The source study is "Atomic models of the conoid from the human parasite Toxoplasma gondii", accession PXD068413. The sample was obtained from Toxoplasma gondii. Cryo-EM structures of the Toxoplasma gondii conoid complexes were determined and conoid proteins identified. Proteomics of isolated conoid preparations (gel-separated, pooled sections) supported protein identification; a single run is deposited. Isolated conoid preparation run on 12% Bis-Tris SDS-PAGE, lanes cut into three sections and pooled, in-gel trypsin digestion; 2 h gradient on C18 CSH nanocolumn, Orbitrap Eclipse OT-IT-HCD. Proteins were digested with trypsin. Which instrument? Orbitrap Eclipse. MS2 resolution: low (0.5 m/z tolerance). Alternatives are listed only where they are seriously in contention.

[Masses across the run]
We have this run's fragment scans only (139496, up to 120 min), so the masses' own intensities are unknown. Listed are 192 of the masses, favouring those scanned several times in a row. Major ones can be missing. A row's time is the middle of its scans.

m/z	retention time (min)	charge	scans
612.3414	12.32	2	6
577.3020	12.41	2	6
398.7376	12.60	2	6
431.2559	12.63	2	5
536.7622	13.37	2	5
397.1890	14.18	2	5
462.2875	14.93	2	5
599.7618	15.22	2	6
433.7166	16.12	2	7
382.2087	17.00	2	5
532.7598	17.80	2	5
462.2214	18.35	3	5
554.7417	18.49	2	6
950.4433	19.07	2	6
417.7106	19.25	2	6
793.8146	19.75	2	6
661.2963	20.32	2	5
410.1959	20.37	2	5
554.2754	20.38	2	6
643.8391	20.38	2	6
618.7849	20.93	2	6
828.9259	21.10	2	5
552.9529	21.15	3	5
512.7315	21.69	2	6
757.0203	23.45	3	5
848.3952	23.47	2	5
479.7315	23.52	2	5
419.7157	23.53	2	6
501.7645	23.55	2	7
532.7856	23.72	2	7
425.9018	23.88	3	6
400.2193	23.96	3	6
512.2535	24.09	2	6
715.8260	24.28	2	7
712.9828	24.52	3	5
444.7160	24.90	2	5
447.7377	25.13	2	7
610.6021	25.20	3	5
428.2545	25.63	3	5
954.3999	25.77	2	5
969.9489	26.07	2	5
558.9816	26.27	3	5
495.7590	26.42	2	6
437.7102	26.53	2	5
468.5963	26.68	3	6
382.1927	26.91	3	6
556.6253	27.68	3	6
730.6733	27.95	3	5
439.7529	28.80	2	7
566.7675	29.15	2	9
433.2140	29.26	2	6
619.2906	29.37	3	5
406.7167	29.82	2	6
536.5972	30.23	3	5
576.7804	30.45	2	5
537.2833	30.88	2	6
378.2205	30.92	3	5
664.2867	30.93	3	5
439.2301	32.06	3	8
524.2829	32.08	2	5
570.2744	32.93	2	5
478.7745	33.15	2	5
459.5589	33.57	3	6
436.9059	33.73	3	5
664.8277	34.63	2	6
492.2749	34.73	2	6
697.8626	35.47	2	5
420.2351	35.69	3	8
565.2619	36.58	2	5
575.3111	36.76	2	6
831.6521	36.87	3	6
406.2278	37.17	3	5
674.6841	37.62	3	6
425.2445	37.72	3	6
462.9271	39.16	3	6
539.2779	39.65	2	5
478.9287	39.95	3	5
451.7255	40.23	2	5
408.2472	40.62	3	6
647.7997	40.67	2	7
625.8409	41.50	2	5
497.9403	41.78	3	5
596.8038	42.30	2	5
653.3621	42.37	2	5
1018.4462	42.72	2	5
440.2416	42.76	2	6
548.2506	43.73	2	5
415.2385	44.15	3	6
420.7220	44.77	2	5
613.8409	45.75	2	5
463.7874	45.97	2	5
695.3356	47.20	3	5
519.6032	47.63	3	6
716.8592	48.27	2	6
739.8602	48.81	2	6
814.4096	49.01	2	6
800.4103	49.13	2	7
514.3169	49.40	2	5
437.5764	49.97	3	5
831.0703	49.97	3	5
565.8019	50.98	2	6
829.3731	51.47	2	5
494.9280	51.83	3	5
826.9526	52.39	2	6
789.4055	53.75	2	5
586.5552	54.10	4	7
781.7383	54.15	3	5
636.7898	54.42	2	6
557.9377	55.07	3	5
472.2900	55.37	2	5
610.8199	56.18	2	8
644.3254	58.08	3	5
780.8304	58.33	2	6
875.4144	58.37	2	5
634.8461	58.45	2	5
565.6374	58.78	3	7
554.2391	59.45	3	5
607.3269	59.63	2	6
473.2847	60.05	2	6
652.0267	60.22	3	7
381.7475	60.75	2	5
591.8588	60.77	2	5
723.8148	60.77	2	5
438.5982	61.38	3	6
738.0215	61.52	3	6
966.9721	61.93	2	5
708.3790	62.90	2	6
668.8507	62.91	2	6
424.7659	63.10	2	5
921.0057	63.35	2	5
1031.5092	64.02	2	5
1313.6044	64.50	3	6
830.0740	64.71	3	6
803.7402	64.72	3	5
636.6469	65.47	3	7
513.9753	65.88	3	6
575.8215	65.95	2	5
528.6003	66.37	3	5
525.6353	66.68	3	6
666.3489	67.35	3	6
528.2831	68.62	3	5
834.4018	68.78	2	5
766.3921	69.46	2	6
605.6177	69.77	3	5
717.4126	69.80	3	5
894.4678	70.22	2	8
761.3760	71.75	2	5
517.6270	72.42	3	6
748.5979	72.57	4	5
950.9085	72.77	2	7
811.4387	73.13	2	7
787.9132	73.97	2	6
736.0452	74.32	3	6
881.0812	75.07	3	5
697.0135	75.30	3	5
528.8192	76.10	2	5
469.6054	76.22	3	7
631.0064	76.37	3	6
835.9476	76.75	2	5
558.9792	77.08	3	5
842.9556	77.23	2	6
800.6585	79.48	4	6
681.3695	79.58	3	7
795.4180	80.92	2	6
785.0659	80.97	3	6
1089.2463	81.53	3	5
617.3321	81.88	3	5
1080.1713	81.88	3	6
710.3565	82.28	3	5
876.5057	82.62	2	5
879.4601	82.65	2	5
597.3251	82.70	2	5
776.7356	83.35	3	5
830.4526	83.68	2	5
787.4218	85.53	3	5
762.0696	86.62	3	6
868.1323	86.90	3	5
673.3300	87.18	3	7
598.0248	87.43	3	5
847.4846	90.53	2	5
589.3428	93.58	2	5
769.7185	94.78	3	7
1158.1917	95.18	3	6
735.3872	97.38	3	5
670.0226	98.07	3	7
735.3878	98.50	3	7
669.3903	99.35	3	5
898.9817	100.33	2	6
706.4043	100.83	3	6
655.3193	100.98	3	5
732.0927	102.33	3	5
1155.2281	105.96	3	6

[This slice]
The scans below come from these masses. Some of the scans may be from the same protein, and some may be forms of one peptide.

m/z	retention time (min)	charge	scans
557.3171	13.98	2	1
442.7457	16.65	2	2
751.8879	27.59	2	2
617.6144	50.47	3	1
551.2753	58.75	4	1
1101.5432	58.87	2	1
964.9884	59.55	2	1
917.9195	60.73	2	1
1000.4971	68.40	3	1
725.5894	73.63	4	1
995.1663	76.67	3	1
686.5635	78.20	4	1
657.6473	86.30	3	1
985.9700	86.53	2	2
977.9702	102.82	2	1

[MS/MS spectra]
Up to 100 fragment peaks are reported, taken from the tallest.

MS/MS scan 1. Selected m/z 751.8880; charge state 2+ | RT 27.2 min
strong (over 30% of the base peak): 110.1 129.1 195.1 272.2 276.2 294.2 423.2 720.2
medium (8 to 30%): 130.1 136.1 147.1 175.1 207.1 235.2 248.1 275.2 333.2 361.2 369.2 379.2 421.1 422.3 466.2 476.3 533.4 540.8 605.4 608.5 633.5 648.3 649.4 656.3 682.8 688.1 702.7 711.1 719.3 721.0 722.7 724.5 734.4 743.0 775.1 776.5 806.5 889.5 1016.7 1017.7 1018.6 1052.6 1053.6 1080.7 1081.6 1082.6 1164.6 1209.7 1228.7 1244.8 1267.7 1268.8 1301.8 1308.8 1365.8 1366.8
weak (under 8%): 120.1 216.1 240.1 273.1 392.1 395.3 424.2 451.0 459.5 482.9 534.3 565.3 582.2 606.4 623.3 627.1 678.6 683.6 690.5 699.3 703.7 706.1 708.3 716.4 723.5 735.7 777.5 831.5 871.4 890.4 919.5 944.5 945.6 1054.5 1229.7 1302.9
Fragment matches: {"147.1": "y1", "275.2": "y2", "422.3": "y3", "608.5": "y5", "1080.7": "y9", "540.8": "y9++", "1209.7": "y10", "1308.8": "y11", "1365.8": "y12", "195.1": "b2", "294.2": "b3", "423.2": "b4", "633.5": "b6", "1081.6": "b10", "1228.7": "b11", "129.1": "y1-H2O", "276.2": "b3-H2O", "395.3": "a4", "1053.6": "a10", "605.4": "y10++ or a6", "743.0": "prec-H2O++", "120.1": "immonium F", "424.2": "b4 iso1", "1082.6": "b10 iso1", "1229.7": "b11 iso1", "1366.8": "y12 iso1"}
Proposed sequence: HGVEPIM(ox)DSVFKK [very strong, 99%]
From: a variant or close relative of Rhoptry metalloprotease toxolysin TLN1 (TLN1, S8G9G0)

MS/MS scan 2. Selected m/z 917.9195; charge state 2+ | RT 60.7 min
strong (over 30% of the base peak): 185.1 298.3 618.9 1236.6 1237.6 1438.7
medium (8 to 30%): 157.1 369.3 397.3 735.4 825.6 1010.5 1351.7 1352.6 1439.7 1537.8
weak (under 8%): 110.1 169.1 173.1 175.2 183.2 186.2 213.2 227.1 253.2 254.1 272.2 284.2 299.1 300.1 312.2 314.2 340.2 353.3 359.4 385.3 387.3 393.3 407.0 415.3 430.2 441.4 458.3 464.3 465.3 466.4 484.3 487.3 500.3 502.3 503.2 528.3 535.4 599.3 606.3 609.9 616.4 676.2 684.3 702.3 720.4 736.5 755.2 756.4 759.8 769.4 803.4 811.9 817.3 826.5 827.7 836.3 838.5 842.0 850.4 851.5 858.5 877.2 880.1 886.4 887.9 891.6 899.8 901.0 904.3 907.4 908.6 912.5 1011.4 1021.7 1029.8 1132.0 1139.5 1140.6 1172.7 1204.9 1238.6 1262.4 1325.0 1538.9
Fragment matches: {"175.2": "y1", "393.3": "y3", "464.3": "y4", "535.4": "y5", "606.3": "y6", "735.4": "y7", "850.4": "y8", "1010.5": "y9", "1139.5": "y10", "1236.6": "y11", "618.9": "y11++", "1351.7": "y12", "1438.7": "y13", "1537.8": "y14", "185.1": "b2", "298.3": "b3", "397.3": "b4", "484.3": "b5", "825.6": "b8", "369.3": "a4", "157.1": "a2 or y1-H2O", "465.3": "y4 iso1", "736.5": "y7 iso1", "826.5": "b8 iso1", "851.5": "y8 iso1", "1011.4": "y9 iso1", "1140.6": "y10 iso1", "1237.6": "y11 iso1", "1352.6": "y12 iso1", "1439.7": "y13 iso1", "1538.9": "y14 iso1"}
Proposed sequence: ALLVSDPEC(cam)DEAAASMR [very strong, 99%]
From: Rhoptry metalloprotease toxolysin TLN1 (TLN1, S8G9G0)

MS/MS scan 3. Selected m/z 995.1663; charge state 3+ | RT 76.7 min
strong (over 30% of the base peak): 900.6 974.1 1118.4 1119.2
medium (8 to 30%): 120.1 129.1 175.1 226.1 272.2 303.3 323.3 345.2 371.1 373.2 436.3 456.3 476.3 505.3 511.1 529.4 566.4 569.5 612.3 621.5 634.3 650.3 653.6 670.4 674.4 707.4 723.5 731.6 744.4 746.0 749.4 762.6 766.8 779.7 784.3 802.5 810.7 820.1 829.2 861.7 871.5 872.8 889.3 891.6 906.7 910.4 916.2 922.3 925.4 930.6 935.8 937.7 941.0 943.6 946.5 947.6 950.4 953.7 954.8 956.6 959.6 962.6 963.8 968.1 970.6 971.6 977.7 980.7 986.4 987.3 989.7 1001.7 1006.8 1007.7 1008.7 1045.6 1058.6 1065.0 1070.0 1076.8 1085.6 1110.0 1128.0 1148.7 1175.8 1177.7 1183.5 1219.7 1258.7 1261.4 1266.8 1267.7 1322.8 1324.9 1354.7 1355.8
Fragment matches: {"566.4": "y5", "1177.7": "y10", "900.6": "y16++", "1118.4": "y20++", "1175.8": "y21++", "634.3": "b7", "749.4": "b8", "925.4": "b10-H2O", "129.1": "a2 or y1-H2O", "120.1": "immonium F"}
Proposed sequence: VGVGSM(ox)SDPPKIPGLAHFTEHMLFQGSK [very strong, 99%]
From: Rhoptry metalloprotease toxolysin TLN1 (TLN1, S8G9G0)

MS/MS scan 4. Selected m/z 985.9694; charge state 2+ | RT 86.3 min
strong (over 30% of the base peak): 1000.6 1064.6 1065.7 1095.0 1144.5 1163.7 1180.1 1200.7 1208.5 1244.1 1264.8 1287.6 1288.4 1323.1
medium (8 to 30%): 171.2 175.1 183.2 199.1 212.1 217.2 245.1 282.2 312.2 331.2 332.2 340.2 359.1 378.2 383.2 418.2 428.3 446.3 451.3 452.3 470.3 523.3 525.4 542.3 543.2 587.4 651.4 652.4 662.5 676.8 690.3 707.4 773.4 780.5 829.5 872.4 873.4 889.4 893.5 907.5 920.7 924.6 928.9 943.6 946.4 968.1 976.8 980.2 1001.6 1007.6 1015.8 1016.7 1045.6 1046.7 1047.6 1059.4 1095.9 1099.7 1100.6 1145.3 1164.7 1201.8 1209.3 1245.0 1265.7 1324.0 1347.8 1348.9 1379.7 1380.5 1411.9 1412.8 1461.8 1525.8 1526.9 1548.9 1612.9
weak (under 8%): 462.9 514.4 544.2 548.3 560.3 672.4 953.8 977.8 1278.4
Fragment matches: {"175.1": "y1", "451.3": "y3", "651.4": "y5", "780.5": "y6", "893.5": "y7", "1007.6": "y8", "1064.6": "y9", "1163.7": "y10", "1264.8": "y11", "1411.9": "y12", "1525.8": "y13", "1612.9": "y14", "212.1": "b3", "359.1": "b4", "446.3": "b5", "560.3": "b6", "707.4": "b7", "907.5": "b9", "428.3": "b5-H2O", "542.3": "b6-H2O", "543.2": "b6-NH3", "690.3": "b7-NH3", "331.2": "a4", "652.4": "y5 iso1", "1065.7": "y9 iso1", "1164.7": "y10 iso1", "1265.7": "y11 iso1", "1412.8": "y12 iso1", "1526.9": "y13 iso1"}
Proposed sequence: GGPFSNFTVGNLESLM(ox)ER [very strong, 99%]
From: Rhoptry metalloprotease toxolysin TLN1 (TLN1, S8G9G0)

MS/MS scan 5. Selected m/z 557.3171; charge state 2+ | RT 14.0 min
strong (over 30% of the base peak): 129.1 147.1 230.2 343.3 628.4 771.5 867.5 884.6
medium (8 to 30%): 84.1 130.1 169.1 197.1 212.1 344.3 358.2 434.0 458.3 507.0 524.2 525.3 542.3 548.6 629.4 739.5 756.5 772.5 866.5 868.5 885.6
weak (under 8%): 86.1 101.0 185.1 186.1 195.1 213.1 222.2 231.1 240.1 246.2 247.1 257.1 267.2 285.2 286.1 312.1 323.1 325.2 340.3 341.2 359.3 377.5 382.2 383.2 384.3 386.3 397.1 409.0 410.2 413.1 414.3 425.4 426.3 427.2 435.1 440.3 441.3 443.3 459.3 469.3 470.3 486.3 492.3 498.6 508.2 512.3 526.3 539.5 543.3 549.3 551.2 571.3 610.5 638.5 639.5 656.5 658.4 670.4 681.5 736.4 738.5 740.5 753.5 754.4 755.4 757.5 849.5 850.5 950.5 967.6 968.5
Fragment matches: {"147.1": "y1", "246.2": "y2", "343.3": "y3", "458.3": "y4", "571.3": "y5", "628.4": "y6", "756.5": "y7", "884.6": "y8", "507.0": "y9++", "230.2": "b2", "358.2": "b3", "486.3": "b4", "656.5": "b6", "771.5": "b7", "868.5": "b8", "967.6": "b9", "129.1": "y1-H2O", "325.2": "y3-H2O", "440.3": "y4-H2O", "610.5": "y6-H2O", "738.5": "y7-H2O", "739.5": "y7-NH3", "866.5": "y8-H2O", "867.5": "y8-NH3", "434.0": "y8-H2O++", "212.1": "b2-H2O", "340.3": "b3-H2O", "469.3": "b4-NH3", "638.5": "b6-H2O", "639.5": "b6-NH3", "753.5": "b7-H2O", "754.4": "b7-NH3", "950.5": "b9-NH3", "548.6": "prec-H2O++", "86.1": "immonium L/I", "359.3": "b3 iso1", "459.3": "y4 iso1", "629.4": "y6 iso1", "740.5": "y7-NH3 iso1", "755.4": "b7-NH3 iso1", "757.5": "y7 iso1", "772.5": "b7 iso1", "885.6": "y8 iso1", "968.5": "b9 iso1"}
Proposed sequence: TKQQGIDPVK [very strong, 99%]
From: Rhoptry metalloprotease toxolysin TLN1 (TLN1, S8G9G0)

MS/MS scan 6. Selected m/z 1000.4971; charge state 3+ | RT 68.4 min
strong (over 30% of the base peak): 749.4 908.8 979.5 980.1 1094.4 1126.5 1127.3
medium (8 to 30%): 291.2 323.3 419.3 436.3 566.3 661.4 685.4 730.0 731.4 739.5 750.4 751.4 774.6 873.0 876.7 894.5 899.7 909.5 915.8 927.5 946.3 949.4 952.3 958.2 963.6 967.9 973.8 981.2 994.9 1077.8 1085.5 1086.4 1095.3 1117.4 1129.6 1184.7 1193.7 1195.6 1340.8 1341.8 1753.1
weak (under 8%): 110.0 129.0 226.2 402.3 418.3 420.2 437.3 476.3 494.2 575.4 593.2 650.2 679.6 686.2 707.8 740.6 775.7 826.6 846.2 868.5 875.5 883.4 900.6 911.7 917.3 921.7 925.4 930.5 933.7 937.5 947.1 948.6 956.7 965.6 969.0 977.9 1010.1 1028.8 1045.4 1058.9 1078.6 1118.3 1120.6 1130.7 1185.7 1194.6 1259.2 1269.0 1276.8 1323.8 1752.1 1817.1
Against scan 3, the neutral mass is about 15.99 Da heavier. Shared peaks include that scan's b8 and y5. Moved by the same mass, divided by the ion's charge: scan 3's y10 to 1193.7, y16++ to 908.8, y20++ to 1126.5.
Fragment matches: {"291.2": "y3", "419.3": "y4", "566.3": "y5", "963.6": "y8", "1193.7": "y10", "1340.8": "y11", "739.5": "y12++", "908.8": "y16++", "1077.8": "y19++", "1126.5": "y20++", "751.4": "y20+++", "915.8": "y25+++", "948.6": "y26+++", "749.4": "b8", "846.2": "b9", "1184.7": "b12", "774.6": "b22+++", "899.7": "y16-H2O++", "731.4": "b8-H2O", "925.4": "b10-H2O", "1010.1": "b20-H2O++", "994.9": "prec-H2O+++", "110.0": "immonium H", "750.4": "b8 iso1", "1185.7": "b12 iso1", "1194.6": "y10 iso1", "1341.8": "y11 iso1"}
Proposed sequence: VGVGSM(ox)SDPPKIPGLAHFTEHM(ox)LFQGSK [very strong, 99%]
From: Rhoptry metalloprotease toxolysin TLN1 (TLN1, S8G9G0)

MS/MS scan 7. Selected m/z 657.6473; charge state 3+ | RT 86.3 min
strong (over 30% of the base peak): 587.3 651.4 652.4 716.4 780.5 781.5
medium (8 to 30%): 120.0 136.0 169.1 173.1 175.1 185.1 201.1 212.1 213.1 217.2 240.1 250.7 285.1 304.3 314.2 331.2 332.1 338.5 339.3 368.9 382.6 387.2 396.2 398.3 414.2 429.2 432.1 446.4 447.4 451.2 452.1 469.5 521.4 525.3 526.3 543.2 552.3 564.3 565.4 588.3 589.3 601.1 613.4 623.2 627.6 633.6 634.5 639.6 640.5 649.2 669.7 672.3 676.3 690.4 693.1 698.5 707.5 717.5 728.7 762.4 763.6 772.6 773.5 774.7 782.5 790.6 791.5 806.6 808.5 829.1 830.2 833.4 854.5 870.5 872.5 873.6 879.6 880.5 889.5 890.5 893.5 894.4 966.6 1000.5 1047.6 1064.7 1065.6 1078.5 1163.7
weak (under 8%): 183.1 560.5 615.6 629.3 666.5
The same neutral mass as scan 4, in a different charge state and at about the same time. Recurring here: that scan's b3, b6, y1, y3, y5, y6, y7 and y10.
Fragment matches: {"175.1": "y1", "304.3": "y2", "451.2": "y3", "564.3": "y4", "651.4": "y5", "780.5": "y6", "893.5": "y7", "1163.7": "y10", "212.1": "b3", "560.5": "b6", "808.5": "b8", "1078.5": "b11", "762.4": "y6-H2O", "543.2": "b6-NH3", "587.3": "b12-H2O++", "565.4": "y4 iso1", "652.4": "y5 iso1", "781.5": "y6 iso1"}
Proposed sequence: GGPFSNFTVGNLESLM(ox)ER [very strong, 99%]
From: Rhoptry metalloprotease toxolysin TLN1 (TLN1, S8G9G0)

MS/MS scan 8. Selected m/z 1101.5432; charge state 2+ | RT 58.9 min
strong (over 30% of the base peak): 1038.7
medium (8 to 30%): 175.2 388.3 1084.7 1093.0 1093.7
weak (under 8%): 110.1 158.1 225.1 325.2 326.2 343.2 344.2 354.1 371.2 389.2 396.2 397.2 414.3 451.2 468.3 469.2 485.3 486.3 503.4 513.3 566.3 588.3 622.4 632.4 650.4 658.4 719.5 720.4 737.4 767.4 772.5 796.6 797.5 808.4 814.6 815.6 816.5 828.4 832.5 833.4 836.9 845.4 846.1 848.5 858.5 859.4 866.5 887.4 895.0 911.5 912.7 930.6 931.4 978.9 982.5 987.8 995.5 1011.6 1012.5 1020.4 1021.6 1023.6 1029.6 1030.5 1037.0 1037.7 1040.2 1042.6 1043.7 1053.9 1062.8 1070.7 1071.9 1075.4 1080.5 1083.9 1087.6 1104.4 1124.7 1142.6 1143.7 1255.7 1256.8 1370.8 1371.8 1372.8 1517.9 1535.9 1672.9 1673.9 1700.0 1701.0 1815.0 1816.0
Fragment matches: {"175.2": "y1", "388.3": "y3", "503.4": "y4", "832.5": "y7", "343.2": "b3", "414.3": "b4", "513.3": "b5", "650.4": "b6", "1029.6": "b9", "1142.6": "b10", "1370.8": "b12", "371.2": "y3-NH3", "814.6": "y7-H2O", "325.2": "b3-H2O", "1011.6": "b9-H2O", "389.2": "y3 iso1", "815.6": "y7-H2O iso1", "833.4": "y7 iso1", "1030.5": "b9 iso1", "1143.7": "b10 iso1", "1371.8": "b12 iso1"}
Proposed sequence: EVNAVHSEYIIDLTDDGRR [very strong, 99%]
From: Rhoptry metalloprotease toxolysin TLN1 (TLN1, S8G9G0)

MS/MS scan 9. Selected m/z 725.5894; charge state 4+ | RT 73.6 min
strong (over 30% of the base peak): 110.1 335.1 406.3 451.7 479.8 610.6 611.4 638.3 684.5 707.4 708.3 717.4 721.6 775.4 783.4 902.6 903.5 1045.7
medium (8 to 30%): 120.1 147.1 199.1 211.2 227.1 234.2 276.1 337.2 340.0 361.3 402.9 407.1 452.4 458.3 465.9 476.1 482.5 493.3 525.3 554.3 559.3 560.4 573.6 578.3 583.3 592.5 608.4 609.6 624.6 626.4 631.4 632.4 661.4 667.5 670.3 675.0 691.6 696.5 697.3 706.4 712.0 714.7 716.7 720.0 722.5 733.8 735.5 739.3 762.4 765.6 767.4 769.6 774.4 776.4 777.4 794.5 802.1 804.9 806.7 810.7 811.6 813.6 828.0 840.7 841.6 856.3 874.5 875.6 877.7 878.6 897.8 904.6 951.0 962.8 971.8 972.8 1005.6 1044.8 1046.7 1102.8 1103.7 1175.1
Fragment matches: {"147.1": "y1", "234.2": "y2", "335.1": "y3", "667.5": "y6", "717.4": "y13++", "840.7": "y15++", "897.8": "y16++", "971.8": "y17++", "1102.8": "y19++", "458.3": "b4", "559.3": "b5", "696.5": "b6", "406.3": "b7++", "479.8": "b8++", "684.5": "b11++", "733.8": "b12++", "638.3": "b16+++", "276.1": "a2", "783.4": "b20+++ or a7", "110.1": "immonium H", "120.1": "immonium F"}
Proposed sequence: RFPGTHDFFDFVHNHGGYTNAFTSK [very strong, 99%]
From: Rhoptry metalloprotease toxolysin TLN1 (TLN1, S8G9G0)

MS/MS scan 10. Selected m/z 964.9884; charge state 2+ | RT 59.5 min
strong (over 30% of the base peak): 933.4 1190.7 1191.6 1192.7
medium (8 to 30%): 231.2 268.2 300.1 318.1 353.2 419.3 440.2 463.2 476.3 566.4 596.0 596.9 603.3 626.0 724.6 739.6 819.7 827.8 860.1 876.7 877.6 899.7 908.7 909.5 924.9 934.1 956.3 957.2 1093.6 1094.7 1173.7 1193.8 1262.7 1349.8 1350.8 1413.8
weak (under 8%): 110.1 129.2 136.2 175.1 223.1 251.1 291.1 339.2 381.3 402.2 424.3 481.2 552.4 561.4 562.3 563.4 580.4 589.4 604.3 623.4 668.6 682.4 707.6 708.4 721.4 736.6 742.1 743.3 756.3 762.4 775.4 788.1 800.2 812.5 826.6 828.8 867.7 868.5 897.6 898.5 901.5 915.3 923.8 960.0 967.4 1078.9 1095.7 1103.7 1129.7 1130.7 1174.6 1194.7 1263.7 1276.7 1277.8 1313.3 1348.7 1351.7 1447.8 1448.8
Compared with scan 6, this peptide measures about 1070.51 Da lighter. Shared peaks include scan 6's y3, y4, y5, y12++ and y16++.
Fragment matches: {"291.1": "y3", "419.3": "y4", "566.4": "y5", "826.6": "y7", "739.6": "y12++", "860.1": "y15++", "908.7": "y16++", "268.2": "b3", "381.3": "b4", "589.4": "b6", "736.6": "b7", "1103.7": "b10", "626.0": "b11++", "129.2": "y1-H2O", "402.2": "y4-NH3", "353.2": "a4", "424.3": "a5", "561.4": "a6", "110.1": "immonium H"}
Proposed sequence: IPGLAHFTEHM(ox)LFQGSK [very strong, 99%]
From: Rhoptry metalloprotease toxolysin TLN1 (TLN1, S8G9G0)

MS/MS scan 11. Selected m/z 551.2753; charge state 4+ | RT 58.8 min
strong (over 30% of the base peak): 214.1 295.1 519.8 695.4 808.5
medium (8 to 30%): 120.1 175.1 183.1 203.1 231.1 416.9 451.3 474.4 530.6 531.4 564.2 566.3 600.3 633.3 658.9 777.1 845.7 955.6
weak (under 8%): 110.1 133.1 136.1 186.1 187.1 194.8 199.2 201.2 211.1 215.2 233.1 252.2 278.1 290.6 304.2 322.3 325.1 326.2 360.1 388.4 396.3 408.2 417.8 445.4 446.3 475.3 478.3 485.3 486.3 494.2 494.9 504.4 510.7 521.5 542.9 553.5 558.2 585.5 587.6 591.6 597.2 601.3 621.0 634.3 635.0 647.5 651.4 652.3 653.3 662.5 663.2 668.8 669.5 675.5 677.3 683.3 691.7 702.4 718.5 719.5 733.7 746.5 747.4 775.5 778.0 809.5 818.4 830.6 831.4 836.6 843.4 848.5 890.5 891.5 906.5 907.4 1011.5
Fragment matches: {"175.1": "y1", "388.4": "y3", "416.9": "y7++", "474.4": "y8++", "530.6": "y9++", "777.1": "y13++", "845.7": "y14++", "564.2": "y14+++", "658.9": "y17+++", "600.3": "y5-H2O", "633.3": "b6-NH3", "110.1": "immonium H", "136.1": "immonium Y", "634.3": "b6-NH3 iso1"}
Proposed sequence: EVNAVHSEYIIDLTDDGRR [very strong, 99%]
From: Rhoptry metalloprotease toxolysin TLN1 (TLN1, S8G9G0)

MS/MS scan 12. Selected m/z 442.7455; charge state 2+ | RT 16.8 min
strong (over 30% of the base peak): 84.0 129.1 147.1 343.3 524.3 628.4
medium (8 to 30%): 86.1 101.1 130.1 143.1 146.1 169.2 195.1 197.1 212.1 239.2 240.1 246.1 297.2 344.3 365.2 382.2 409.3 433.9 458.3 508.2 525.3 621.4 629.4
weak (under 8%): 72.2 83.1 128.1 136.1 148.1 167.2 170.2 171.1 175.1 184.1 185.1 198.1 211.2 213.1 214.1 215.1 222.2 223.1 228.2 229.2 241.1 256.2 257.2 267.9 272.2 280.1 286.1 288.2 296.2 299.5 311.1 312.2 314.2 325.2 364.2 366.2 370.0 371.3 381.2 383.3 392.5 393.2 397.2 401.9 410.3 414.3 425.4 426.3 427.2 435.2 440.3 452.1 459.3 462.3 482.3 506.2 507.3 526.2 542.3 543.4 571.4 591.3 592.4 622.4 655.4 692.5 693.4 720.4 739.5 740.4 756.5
Compared with scan 5, this peptide measures about 229.14 Da lighter. The peaks in common include scan 5's y1, y2, y3, y4, y5, y6 and y7. Moved by the same mass: scan 5's b4 to 257.2 (b2 here), b7 to 542.3 (b5 here).
Fragment matches: {"147.1": "y1", "246.1": "y2", "343.3": "y3", "458.3": "y4", "571.4": "y5", "628.4": "y6", "756.5": "y7", "257.2": "b2", "314.2": "b3", "542.3": "b5", "129.1": "y1-H2O", "228.2": "y2-H2O", "325.2": "y3-H2O", "440.3": "y4-H2O", "739.5": "y7-NH3", "239.2": "b2-H2O", "240.1": "b2-NH3", "296.2": "b3-H2O", "297.2": "b3-NH3", "409.3": "b4-H2O", "524.3": "b5-H2O", "621.4": "b6-H2O", "720.4": "b7-H2O", "101.1": "a1", "433.9": "prec-H2O++", "86.1": "immonium L/I", "459.3": "y4 iso1", "622.4": "b6-H2O iso1", "629.4": "y6 iso1", "740.4": "y7-NH3 iso1"}
Proposed sequence: QQGIDPVK [very strong, 99%]
From: Rhoptry metalloprotease toxolysin TLN1 (TLN1, S8G9G0)

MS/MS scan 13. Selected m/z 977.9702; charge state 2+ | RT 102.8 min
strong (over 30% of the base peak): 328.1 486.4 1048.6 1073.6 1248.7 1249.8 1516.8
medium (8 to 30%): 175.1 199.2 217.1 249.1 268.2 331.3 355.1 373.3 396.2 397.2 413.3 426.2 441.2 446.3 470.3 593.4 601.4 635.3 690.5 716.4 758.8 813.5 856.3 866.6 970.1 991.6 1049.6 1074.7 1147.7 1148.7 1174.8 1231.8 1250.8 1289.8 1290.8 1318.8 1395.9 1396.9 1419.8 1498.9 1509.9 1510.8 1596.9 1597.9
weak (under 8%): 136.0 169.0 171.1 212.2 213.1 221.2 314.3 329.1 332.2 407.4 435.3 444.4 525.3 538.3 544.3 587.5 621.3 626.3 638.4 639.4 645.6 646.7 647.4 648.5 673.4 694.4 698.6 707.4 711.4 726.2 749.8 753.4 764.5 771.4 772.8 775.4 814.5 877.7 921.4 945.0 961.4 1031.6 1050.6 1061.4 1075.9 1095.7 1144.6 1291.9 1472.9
Against scan 7, this peptide measures about 15.99 Da lighter. Recurring here: scan 7's b3 and y1. Moved by the same mass: that scan's y3 to 435.3, y5 to 635.3, y6 to 764.5, y7 to 877.7, y10 to 1147.7.
Fragment matches: {"175.1": "y1", "435.3": "y3", "635.3": "y5", "764.5": "y6", "877.7": "y7", "991.6": "y8", "1048.6": "y9", "1147.7": "y10", "1248.7": "y11", "1395.9": "y12", "698.6": "y12++", "1509.9": "y13", "1596.9": "y14", "212.2": "b3", "446.3": "b5", "707.4": "b7", "1031.6": "y9-NH3", "1231.8": "y11-NH3", "690.5": "b7-NH3", "1174.8": "b12-NH3", "331.3": "a4", "1049.6": "y9 iso1", "1148.7": "y10 iso1", "1249.8": "y11 iso1", "1396.9": "y12 iso1", "1510.8": "y13 iso1", "1597.9": "y14 iso1"}
Proposed sequence: GGPFSNFTVGNLESLMER [very strong, 99%]
From: Rhoptry metalloprotease toxolysin TLN1 (TLN1, S8G9G0)

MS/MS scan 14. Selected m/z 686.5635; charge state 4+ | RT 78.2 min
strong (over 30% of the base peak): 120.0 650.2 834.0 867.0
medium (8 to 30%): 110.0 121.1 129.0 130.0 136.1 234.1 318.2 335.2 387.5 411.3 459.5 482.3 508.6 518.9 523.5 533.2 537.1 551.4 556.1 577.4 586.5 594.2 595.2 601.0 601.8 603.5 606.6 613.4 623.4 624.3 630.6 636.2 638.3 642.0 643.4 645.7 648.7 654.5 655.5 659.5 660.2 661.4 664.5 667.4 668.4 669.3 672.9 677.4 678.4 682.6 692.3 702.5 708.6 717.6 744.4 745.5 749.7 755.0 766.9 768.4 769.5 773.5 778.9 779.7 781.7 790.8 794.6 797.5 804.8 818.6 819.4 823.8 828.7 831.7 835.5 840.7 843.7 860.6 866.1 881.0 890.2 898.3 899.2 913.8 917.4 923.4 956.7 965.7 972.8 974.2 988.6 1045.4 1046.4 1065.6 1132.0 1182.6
Against scan 9, this peptide measures about 156.10 Da lighter. Shared peaks include that scan's y2, y3, y6, y13++ and y15++.
Fragment matches: {"234.1": "y2", "335.2": "y3", "482.3": "y4", "667.4": "y6", "768.4": "y7", "1045.4": "y10", "1182.6": "y11", "717.6": "y13++", "766.9": "y14++", "840.7": "y15++", "834.0": "y22+++", "650.2": "y6-NH3", "988.6": "b17++ or y9", "110.0": "immonium H", "120.0": "immonium F", "136.1": "immonium Y"}
Proposed sequence: FPGTHDFFDFVHNHGGYTNAFTSK [very strong, 99%]
From: Rhoptry metalloprotease toxolysin TLN1 (TLN1, S8G9G0)

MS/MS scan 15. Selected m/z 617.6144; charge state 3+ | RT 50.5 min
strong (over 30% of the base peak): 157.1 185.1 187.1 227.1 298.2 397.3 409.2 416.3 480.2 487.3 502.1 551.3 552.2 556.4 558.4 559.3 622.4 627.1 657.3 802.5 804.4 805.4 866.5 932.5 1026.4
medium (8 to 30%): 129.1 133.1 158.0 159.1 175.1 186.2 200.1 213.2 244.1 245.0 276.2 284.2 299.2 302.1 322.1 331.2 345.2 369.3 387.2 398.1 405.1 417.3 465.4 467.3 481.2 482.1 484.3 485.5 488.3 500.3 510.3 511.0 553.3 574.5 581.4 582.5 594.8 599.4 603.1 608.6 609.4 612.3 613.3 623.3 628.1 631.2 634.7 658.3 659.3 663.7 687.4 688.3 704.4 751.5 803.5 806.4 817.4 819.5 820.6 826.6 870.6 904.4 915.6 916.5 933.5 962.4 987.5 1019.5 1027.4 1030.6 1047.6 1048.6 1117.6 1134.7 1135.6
Relative to scan 2, the neutral mass is about 16.00 Da heavier. Recurring here: that scan's b2, b3, b4, b5 and y1. Moved by the same mass: scan 2's y3 to 409.2, y4 to 480.2, y5 to 551.3, y6 to 622.4, y7 to 751.5.
Fragment matches: {"175.1": "y1", "322.1": "y2", "409.2": "y3", "480.2": "y4", "551.3": "y5", "622.4": "y6", "751.5": "y7", "866.5": "y8", "1026.4": "y9", "627.1": "y11++", "185.1": "b2", "298.2": "b3", "397.3": "b4", "484.3": "b5", "599.4": "b6", "581.4": "b6-H2O", "369.3": "a4", "157.1": "a2 or y1-H2O", "481.2": "y4 iso1", "552.2": "y5 iso1", "623.3": "y6 iso1", "1027.4": "y9 iso1"}
Proposed sequence: ALLVSDPEC(cam)DEAAASM(ox)R [very strong, 99%]
From: Rhoptry metalloprotease toxolysin TLN1 (TLN1, S8G9G0)

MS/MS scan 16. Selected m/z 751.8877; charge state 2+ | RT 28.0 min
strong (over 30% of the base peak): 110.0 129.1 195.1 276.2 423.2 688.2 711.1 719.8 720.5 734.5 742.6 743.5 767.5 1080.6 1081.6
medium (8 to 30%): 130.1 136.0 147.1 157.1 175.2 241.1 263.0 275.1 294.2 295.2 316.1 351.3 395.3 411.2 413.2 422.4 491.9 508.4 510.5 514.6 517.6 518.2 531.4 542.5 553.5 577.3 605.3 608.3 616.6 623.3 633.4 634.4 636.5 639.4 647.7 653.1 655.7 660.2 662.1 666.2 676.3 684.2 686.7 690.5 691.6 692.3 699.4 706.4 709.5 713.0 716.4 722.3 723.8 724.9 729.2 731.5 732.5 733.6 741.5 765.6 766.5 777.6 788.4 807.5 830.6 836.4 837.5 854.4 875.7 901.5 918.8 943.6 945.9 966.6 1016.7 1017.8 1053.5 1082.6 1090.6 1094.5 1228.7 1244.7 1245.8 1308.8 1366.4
Same precursor as scan 1. Recurring here: that scan's b10, b11, y1, y2, y3, y5, y9 and y11.
Fragment matches: {"147.1": "y1", "275.1": "y2", "422.4": "y3", "608.3": "y5", "1080.6": "y9", "1308.8": "y11", "195.1": "b2", "294.2": "b3", "423.2": "b4", "633.4": "b6", "1081.6": "b10", "1228.7": "b11", "129.1": "y1-H2O", "706.4": "y6-NH3", "966.6": "y8-NH3", "276.2": "b3-H2O", "395.3": "a4", "742.6": "prec-H2O++", "1082.6": "b10 iso1"}
Proposed sequence: HGVEPIM(ox)DSVFKK [very strong, 99%]
From: a variant or close relative of Rhoptry metalloprotease toxolysin TLN1 (TLN1, S8G9G0)

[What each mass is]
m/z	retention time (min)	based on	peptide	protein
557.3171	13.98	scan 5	TKQQGIDPVK	TLN1
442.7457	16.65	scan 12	QQGIDPVK	TLN1
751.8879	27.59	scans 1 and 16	HGVEPIM(ox)DSVFKK	a variant or close relative of TLN1
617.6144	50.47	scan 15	ALLVSDPEC(cam)DEAAASM(ox)R	TLN1
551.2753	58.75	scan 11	EVNAVHSEYIIDLTDDGRR	TLN1
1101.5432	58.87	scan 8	EVNAVHSEYIIDLTDDGRR	TLN1
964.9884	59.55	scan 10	IPGLAHFTEHM(ox)LFQGSK	TLN1
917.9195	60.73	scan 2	ALLVSDPEC(cam)DEAAASMR	TLN1
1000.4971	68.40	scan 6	VGVGSM(ox)SDPPKIPGLAHFTEHM(ox)LFQGSK	TLN1
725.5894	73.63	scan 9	RFPGTHDFFDFVHNHGGYTNAFTSK	TLN1
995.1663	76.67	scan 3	VGVGSM(ox)SDPPKIPGLAHFTEHMLFQGSK	TLN1
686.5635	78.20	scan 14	FPGTHDFFDFVHNHGGYTNAFTSK	TLN1
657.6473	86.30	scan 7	GGPFSNFTVGNLESLM(ox)ER	TLN1
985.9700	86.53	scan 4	GGPFSNFTVGNLESLM(ox)ER	TLN1
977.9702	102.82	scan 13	GGPFSNFTVGNLESLMER	TLN1

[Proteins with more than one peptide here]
- Scans 1, 2, 3, 4, 5, 6, 7, 8, 9, 10, 11, 12, 13, 14, 15 and 16: 10 peptides of Rhoptry metalloprotease toxolysin TLN1 (TLN1, S8G9G0) or of its close relatives.